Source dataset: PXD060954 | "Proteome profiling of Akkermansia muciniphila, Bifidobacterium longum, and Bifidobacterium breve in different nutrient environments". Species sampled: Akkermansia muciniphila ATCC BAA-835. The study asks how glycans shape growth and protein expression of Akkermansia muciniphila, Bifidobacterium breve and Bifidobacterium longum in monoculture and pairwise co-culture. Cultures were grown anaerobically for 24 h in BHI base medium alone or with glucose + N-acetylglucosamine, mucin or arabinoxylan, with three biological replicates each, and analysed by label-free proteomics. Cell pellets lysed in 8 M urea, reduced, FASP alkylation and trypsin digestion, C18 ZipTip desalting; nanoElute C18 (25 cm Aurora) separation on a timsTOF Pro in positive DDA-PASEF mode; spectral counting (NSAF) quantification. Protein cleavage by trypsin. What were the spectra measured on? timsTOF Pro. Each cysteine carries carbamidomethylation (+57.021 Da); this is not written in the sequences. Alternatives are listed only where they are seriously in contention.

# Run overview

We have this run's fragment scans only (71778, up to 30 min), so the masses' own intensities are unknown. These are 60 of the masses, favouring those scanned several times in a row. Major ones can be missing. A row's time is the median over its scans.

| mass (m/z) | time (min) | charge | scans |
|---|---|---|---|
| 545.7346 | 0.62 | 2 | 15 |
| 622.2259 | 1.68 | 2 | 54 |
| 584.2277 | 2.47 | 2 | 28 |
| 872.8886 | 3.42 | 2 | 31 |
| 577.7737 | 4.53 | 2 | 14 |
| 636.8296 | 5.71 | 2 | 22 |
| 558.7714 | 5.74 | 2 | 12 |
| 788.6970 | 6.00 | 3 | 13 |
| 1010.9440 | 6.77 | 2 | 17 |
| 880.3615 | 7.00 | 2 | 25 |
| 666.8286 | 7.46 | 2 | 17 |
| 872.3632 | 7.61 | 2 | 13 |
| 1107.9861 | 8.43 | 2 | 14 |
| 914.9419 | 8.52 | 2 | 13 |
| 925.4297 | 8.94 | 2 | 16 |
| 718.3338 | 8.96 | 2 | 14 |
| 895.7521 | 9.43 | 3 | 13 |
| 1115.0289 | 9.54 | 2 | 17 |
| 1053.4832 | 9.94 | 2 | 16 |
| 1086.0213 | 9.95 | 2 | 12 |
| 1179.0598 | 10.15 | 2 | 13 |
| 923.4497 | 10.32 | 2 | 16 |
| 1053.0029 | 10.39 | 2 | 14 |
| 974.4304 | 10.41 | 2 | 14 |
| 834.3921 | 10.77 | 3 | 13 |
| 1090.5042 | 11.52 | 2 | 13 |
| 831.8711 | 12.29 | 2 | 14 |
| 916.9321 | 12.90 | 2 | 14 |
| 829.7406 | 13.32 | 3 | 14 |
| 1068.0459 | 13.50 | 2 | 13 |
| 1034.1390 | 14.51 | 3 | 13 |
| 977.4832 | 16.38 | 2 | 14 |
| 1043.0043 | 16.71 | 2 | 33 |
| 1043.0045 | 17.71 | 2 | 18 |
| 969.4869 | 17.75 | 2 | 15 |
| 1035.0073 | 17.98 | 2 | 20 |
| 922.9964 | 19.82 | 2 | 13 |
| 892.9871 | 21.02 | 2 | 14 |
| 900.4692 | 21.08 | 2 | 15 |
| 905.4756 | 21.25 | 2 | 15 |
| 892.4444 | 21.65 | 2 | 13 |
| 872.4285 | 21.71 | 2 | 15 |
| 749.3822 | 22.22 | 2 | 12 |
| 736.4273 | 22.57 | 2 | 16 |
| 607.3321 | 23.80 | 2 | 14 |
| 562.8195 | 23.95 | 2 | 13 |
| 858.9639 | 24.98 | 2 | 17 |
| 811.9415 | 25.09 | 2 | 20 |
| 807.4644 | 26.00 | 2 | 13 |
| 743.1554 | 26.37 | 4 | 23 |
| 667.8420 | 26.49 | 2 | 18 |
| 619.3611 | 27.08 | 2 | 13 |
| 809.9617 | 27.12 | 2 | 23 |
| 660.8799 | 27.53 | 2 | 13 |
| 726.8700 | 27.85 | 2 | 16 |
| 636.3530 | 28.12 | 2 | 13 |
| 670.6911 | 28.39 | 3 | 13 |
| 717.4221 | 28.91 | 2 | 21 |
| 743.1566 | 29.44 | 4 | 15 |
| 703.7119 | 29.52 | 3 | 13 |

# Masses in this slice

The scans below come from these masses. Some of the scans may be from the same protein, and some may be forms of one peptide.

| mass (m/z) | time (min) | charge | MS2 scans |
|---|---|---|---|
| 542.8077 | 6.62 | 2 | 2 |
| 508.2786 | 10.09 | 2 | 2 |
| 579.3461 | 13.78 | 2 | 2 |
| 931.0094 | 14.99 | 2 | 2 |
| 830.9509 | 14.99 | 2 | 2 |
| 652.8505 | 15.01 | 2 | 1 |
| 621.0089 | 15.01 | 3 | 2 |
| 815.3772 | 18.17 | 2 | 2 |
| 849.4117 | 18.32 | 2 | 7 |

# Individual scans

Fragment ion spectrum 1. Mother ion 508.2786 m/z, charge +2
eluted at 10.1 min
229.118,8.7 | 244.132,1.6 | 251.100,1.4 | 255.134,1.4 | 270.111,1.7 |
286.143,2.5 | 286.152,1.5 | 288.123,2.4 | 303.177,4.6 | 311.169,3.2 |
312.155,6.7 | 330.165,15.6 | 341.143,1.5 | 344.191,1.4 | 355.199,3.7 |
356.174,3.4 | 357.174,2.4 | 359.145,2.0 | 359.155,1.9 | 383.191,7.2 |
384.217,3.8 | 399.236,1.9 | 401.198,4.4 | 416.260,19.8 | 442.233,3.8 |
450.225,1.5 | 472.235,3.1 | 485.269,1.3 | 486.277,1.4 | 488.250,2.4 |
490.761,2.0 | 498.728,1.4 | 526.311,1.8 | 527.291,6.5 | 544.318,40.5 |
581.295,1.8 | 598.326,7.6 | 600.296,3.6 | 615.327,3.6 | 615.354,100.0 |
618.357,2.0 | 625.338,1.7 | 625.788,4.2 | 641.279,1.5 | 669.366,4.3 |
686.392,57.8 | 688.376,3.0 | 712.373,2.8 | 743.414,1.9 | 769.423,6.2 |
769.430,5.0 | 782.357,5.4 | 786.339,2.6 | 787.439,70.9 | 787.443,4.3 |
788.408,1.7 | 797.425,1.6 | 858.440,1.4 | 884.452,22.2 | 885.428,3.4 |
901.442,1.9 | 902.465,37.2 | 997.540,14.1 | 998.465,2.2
Putative peptide: LDTAAQLQR
Conf.: very strong
From: DUF4398 domain-containing protein (Amuc_1904, B2UNK2)
Ions assigned: 229.118: b2 | 286.152: y2-NH3 | 303.177: y2 | 312.155: b3-H2O | 330.165: b3 | 359.155: DTAA internal | 383.191: b4-H2O | 399.236: y3-NH3 | 401.198: b4 | 416.260: y3 | 472.235: b5 | 526.311: y4-H2O | 527.291: y4-NH3 | 544.318: y4 | 598.326: y5-NH3 | 600.296: b6 | 615.354: y5 | 669.366: y6-NH3 | 686.392: y6 | 769.430: y7-H2O | 787.443: y7 | 884.452: y8-H2O | 902.465: y8

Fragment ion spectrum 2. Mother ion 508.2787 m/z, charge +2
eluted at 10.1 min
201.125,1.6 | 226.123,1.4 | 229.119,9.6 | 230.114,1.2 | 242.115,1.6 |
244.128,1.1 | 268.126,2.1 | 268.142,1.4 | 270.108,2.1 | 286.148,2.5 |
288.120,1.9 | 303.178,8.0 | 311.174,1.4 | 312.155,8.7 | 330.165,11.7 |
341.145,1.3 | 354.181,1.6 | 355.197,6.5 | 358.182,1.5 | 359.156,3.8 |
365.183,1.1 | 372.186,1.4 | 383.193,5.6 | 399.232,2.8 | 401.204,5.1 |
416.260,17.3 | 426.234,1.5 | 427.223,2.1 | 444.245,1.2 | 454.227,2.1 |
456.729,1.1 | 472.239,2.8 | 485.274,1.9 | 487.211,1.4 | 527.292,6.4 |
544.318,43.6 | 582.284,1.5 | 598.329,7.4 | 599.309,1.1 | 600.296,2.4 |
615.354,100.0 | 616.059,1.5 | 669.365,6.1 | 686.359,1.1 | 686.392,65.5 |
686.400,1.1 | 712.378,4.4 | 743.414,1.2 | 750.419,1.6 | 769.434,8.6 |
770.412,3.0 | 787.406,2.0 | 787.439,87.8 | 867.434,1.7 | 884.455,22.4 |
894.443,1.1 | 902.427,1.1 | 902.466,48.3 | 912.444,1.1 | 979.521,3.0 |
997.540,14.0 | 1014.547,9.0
Same precursor as scan 1 and at about the same time. Shared peaks include that scan's b6, y2, y3, y4, y5, y6, y7 and y8.
Putative peptide: LDTAAQLQR
Conf.: very strong
From: DUF4398 domain-containing protein (Amuc_1904, B2UNK2)
Ions assigned: 201.125: a2 | 229.119: b2 | 244.128: TAA internal | 270.108: DTA-H2O internal | 286.148: y2-NH3 | 288.120: DTA internal | 303.178: y2 | 312.155: b3-H2O | 330.165: b3 | 359.156: DTAA internal | 372.186: TAAQ internal | 383.193: b4-H2O | 399.232: y3-NH3 | 401.204: b4 | 416.260: y3 | 444.245: a5 | 454.227: b5-H2O | 472.239: b5 | 527.292: y4-NH3 | 544.318: y4 | 582.284: b6-H2O | 598.329: y5-NH3 | 600.296: b6 | 615.354: y5 | 669.365: y6-NH3 | 686.392: y6 | 769.434: y7-H2O | 770.412: y7-NH3 | 787.439: y7 | 884.455: y8-H2O | 902.466: y8

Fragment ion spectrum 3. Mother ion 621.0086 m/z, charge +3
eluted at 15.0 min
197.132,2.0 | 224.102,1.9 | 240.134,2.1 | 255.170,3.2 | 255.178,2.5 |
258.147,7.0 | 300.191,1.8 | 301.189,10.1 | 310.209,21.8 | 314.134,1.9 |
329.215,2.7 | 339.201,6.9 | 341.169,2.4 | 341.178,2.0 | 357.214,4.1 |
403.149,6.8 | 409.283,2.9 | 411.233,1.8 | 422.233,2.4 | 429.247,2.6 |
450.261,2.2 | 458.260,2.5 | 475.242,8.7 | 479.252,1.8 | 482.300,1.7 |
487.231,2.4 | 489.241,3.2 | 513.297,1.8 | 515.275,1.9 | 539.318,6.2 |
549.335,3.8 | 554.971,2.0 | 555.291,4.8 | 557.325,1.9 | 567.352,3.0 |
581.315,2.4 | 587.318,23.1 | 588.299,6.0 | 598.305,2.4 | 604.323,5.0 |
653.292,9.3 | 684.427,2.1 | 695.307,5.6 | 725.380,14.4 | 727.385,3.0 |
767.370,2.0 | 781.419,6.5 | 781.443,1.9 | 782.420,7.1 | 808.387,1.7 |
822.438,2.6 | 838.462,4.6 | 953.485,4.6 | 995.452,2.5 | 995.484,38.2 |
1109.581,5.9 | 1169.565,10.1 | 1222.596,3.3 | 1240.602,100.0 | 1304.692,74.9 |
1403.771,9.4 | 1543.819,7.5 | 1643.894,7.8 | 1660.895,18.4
Putative peptide: TVVGTVPVLPSSHGTQPGK
Conf.: very strong
From: DUF4398 domain-containing protein (Amuc_1904, B2UNK2)
Ions assigned: 300.191: b3 | 301.189: y3 | 339.201: b4-H2O | 357.214: b4 | 409.283: VPVL internal | 411.233: y4-H2O | 429.247: y4 | 458.260: b5 | 489.241: y10-H2O(2+) | 539.318: b6-H2O | 557.325: b6 | 587.318: y6 | 604.323: y12(2+) | 781.419: y16(2+) | 822.438: y17-NH3(2+) | 995.484: y10 | 1304.692: y13 | 1403.771: y14 | 1543.819: b16-NH3 | 1643.894: y17-NH3 | 1660.895: y17
Apparently also in the isolation window: ASEDLHLGWGR (2+), giving 475.242: y4 | 653.292: b6 | 725.380: y6 | 838.462: y7 | 1169.565: y10

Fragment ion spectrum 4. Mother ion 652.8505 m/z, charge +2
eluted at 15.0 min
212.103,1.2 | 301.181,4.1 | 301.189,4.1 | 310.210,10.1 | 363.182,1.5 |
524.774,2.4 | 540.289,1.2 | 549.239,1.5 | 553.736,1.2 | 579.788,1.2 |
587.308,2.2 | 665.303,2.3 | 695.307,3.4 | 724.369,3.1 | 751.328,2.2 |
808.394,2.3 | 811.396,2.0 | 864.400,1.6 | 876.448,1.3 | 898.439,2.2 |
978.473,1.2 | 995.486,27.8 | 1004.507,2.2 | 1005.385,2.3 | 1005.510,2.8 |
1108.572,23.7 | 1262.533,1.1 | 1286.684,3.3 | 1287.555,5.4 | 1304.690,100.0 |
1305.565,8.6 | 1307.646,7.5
Against scan 3, this peptide measures about 556.32 Da lighter. Recurring here: that scan's y3, y6 and y10.
Putative peptide: PVLPSSHGTQPGK
Conf.: very strong
From: DUF4398 domain-containing protein (Amuc_1904, B2UNK2)
Ions assigned: 301.189: y3 | 310.210: b3 | 579.788: b12(2+) | 587.308: y6 | 724.369: y7 | 811.396: y8 | 876.448: b9 | 898.439: y9 | 978.473: y10-NH3 | 995.486: y10 | 1004.507: b10 | 1108.572: y11 | 1304.690: precursor

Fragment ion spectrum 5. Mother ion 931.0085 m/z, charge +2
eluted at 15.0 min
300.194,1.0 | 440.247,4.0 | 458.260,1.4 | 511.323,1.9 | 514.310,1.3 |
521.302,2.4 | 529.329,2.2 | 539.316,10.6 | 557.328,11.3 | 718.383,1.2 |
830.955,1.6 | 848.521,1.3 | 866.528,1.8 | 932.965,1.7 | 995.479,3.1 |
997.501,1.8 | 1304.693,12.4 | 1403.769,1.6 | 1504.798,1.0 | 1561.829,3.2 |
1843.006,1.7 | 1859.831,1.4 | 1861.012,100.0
The same neutral mass as scan 3, in a different charge state and at about the same time. Recurring here: scan 3's b3, b5, b6, y10, y13 and y14.
Putative peptide: TVVGTVPVLPSSHGTQPGK
Conf.: strong
From: DUF4398 domain-containing protein (Amuc_1904, B2UNK2)
Ions assigned: 300.194: b3 | 440.247: b5-H2O | 458.260: b5 | 529.329: a6 | 539.316: b6-H2O | 557.328: b6 | 830.955: y17(2+) | 848.521: b9-H2O | 866.528: b9 | 995.479: y10 | 1304.693: y13 | 1403.769: y14 | 1504.798: y15 | 1561.829: y16 | 1861.012: precursor

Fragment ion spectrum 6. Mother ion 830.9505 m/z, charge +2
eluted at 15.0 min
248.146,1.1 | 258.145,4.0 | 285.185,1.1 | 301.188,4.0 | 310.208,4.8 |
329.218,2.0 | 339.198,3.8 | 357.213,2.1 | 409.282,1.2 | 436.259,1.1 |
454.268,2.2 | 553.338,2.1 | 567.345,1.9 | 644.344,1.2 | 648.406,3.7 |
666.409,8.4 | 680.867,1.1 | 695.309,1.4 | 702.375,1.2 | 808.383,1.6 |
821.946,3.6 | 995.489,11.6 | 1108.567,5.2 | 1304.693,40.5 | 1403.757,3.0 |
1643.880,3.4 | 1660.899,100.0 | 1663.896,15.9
Compared with scan 5, this peptide measures about 200.12 Da lighter. Shared peaks include that scan's y10, y13 and y14. Shifted by that mass: scan 5's b5 to 258.145 (b3 here), b6 to 357.213 (b4 here), b9 to 666.409 (b7 here).
Putative peptide: VGTVPVLPSSHGTQPGK
Conf.: strong
From: DUF4398 domain-containing protein (Amuc_1904, B2UNK2)
Ions assigned: 258.145: b3 | 301.188: y3 | 329.218: a4 | 339.198: b4-H2O | 357.213: b4 | 409.282: VPVL internal | 436.259: b5-H2O | 454.268: b5 | 553.338: b6 | 644.344: y13-NH3(2+) | 648.406: b7-H2O | 666.409: b7 | 680.867: b14(2+) | 702.375: y14(2+) | 821.946: precursor-H2O(2+) | 995.489: y10 | 1108.567: y11 | 1304.693: y13 | 1403.757: y14 | 1660.899: precursor

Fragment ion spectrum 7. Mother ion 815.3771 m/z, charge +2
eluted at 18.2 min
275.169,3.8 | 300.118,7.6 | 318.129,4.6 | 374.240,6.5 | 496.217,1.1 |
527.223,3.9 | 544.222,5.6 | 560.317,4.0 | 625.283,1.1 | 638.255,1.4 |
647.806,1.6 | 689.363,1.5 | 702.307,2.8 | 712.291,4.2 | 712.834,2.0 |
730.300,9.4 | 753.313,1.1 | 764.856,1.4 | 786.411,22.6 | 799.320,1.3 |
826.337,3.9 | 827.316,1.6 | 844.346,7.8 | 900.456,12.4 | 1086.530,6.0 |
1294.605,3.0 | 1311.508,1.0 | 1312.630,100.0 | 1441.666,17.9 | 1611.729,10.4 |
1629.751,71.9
Putative peptide: TSEPEWNPEWVAGK
Conf.: very strong
From: DUF4398 domain-containing protein (Amuc_1904, B2UNK2)
Ions assigned: 275.169: y3 | 300.118: b3-H2O | 318.129: b3 | 374.240: y4 | 527.223: PEWN internal | 544.222: b5 | 560.317: y5 | 647.806: y11-H2O(2+) | 689.363: y6 | 702.307: a6 | 712.291: b6-H2O | 712.834: y12-NH3(2+) | 730.300: b6 | 753.313: PEWNPE internal | 764.856: y13(2+) | 786.411: y7 | 826.337: b7-H2O | 827.316: b7-NH3 | 844.346: b7 | 900.456: y8 | 1086.530: y9 | 1294.605: y11-H2O | 1312.630: y11 | 1441.666: y12 | 1629.751: precursor

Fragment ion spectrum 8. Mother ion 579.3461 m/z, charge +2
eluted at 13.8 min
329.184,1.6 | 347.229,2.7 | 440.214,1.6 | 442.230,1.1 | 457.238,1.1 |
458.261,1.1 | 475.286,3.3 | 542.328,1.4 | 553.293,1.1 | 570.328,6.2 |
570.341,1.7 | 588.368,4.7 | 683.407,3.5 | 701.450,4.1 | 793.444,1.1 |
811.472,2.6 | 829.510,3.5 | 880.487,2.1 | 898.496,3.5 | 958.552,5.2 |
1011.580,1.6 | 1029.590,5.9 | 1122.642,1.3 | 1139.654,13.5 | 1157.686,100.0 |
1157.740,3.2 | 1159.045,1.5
Putative peptide: KAEQLLQSLK
Conf.: very strong
From: DUF4398 domain-containing protein (Amuc_1904, B2UNK2)
Ions assigned: 329.184: b3 | 347.229: y3 | 440.214: b4-NH3 | 442.230: AEQL internal | 457.238: b4 | 458.261: y4-NH3 | 475.286: y4 | 542.328: a5 | 553.293: b5-NH3 | 570.328: b5 | 570.341: precursor-H2O(2+) | 588.368: y5 | 683.407: b6 | 701.450: y6 | 811.472: b7 | 829.510: y7 | 880.487: b8-H2O | 898.496: b8 | 958.552: y8 | 1011.580: b9 | 1029.590: y9 | 1157.686: precursor

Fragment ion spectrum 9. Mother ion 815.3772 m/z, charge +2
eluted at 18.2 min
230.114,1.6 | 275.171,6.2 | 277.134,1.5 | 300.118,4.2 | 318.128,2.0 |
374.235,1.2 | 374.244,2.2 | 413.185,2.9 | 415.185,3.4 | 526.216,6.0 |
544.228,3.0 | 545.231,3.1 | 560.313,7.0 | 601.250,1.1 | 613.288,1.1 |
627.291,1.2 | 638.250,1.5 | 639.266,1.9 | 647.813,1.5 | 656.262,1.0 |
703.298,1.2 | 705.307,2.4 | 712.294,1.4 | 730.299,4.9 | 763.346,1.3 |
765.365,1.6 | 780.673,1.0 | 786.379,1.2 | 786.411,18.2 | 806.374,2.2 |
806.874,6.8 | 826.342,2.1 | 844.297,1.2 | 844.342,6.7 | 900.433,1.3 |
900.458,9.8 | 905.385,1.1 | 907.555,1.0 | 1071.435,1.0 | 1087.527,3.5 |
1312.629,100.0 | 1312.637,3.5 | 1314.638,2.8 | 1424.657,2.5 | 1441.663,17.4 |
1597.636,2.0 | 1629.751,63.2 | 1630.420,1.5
The same precursor as scan 7 and at about the same time. Shared peaks include scan 7's b7, y3, y4, y5, y7, y8, y11 and y12.
Putative peptide: TSEPEWNPEWVAGK
Conf.: very strong
From: DUF4398 domain-containing protein (Amuc_1904, B2UNK2)
Ions assigned: 275.171: y3 | 300.118: b3-H2O | 318.128: b3 | 374.244: y4 | 415.185: b4 | 526.216: b5-H2O | 544.228: b5 | 560.313: y5 | 647.813: y11-H2O(2+) | 712.294: b6-H2O | 730.299: b6 | 786.411: y7 | 806.374: precursor-H2O(2+) | 806.874: precursor-NH3(2+) | 826.342: b7-H2O | 844.342: b7 | 900.458: y8 | 1312.629: y11 | 1424.657: y12-NH3 | 1441.663: y12 | 1629.751: precursor

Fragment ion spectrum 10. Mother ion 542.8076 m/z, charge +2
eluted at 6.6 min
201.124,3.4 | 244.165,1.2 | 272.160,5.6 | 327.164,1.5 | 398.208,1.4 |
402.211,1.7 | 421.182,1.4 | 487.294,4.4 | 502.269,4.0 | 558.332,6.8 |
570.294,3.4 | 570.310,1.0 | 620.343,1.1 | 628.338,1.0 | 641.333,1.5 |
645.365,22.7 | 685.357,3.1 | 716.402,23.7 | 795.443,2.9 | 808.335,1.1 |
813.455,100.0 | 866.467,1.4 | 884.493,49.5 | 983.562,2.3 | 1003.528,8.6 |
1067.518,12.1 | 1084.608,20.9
Putative peptide: TVAPASASRPK
Conf.: very strong
From: DUF4398 domain-containing protein (Amuc_1904, B2UNK2)
Ions assigned: 201.124: b2 | 244.165: y2 | 272.160: b3 | 327.164: APAS internal | 402.211: SASR internal | 487.294: y4 | 558.332: y5 | 570.294: PASASR internal | 628.338: y6-NH3 | 645.365: y6 | 685.357: b8 | 716.402: y7 | 795.443: y8-H2O | 813.455: y8 | 884.493: y9 | 983.562: y10 | 1084.608: precursor

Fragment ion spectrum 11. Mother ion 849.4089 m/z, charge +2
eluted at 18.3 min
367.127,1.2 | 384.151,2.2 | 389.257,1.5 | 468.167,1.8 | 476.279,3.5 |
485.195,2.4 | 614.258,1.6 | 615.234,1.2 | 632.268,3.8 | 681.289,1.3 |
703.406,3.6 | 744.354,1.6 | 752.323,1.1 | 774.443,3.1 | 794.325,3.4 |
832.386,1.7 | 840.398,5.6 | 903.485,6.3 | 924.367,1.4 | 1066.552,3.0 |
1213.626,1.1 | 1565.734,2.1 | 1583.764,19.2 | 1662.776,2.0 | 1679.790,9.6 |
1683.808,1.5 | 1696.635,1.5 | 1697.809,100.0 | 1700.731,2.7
Putative peptide: NPGDTFYEANLSLTR
Conf.: very strong
From: DUF4398 domain-containing protein (Amuc_1904, B2UNK2)
Ions assigned: 367.127: b4-NH3 | 384.151: b4 | 389.257: y3 | 468.167: b5-NH3 | 476.279: y4 | 485.195: b5 | 614.258: b6-H2O | 615.234: b6-NH3 | 632.268: b6 | 681.289: PGDTFY internal | 703.406: y6 | 774.443: y7 | 840.398: precursor-H2O(2+) | 903.485: y8 | 924.367: b8 | 1066.552: y9 | 1213.626: y10 | 1565.734: y14-H2O | 1583.764: y14 | 1697.809: precursor

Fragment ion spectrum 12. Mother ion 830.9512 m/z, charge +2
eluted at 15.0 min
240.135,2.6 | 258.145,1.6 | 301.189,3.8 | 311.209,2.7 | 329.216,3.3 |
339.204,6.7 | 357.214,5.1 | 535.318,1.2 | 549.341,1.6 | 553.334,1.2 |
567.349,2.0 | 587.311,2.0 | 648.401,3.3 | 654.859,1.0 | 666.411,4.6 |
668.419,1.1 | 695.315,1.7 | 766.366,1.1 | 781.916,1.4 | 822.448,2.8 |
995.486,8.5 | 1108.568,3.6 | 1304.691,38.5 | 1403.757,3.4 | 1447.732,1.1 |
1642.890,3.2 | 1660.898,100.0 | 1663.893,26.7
The same precursor as scan 6 and at about the same time. Shared peaks include that scan's b4, b6, b7, y3, y10, y11, y13 and y14.
Putative peptide: VGTVPVLPSSHGTQPGK
Conf.: strong
From: DUF4398 domain-containing protein (Amuc_1904, B2UNK2)
Ions assigned: 240.135: b3-H2O | 258.145: b3 | 301.189: y3 | 329.216: a4 | 339.204: b4-H2O | 357.214: b4 | 535.318: b6-H2O | 553.334: b6 | 587.311: y6 | 648.401: b7-H2O | 666.411: b7 | 822.448: precursor-NH3(2+) | 995.486: y10 | 1108.568: y11 | 1304.691: y13 | 1403.757: y14 | 1660.898: precursor

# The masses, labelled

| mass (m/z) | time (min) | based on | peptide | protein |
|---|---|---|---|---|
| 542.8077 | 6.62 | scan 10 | TVAPASASRPK | DUF4398 domain-containing protein (B2UNK2) |
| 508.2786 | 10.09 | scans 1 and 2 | LDTAAQLQR | DUF4398 domain-containing protein (B2UNK2) |
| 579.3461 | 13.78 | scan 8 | KAEQLLQSLK | DUF4398 domain-containing protein (B2UNK2) |
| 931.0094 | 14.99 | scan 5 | TVVGTVPVLPSSHGTQPGK | DUF4398 domain-containing protein (B2UNK2) |
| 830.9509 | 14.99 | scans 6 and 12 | VGTVPVLPSSHGTQPGK | DUF4398 domain-containing protein (B2UNK2) |
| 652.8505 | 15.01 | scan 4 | PVLPSSHGTQPGK | DUF4398 domain-containing protein (B2UNK2) |
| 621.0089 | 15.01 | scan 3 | TVVGTVPVLPSSHGTQPGK | DUF4398 domain-containing protein (B2UNK2) |
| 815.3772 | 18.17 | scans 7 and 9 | TSEPEWNPEWVAGK | DUF4398 domain-containing protein (B2UNK2) |
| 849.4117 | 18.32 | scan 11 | NPGDTFYEANLSLTR | DUF4398 domain-containing protein (B2UNK2) |

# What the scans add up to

- Scans 1, 2, 3, 4, 5, 6, 7, 8, 9, 10, 11 and 12: 8 peptides of DUF4398 domain-containing protein (Amuc_1904, B2UNK2). These scans cover residues 23-37, 56-88 and 129-158 of its 196 residues.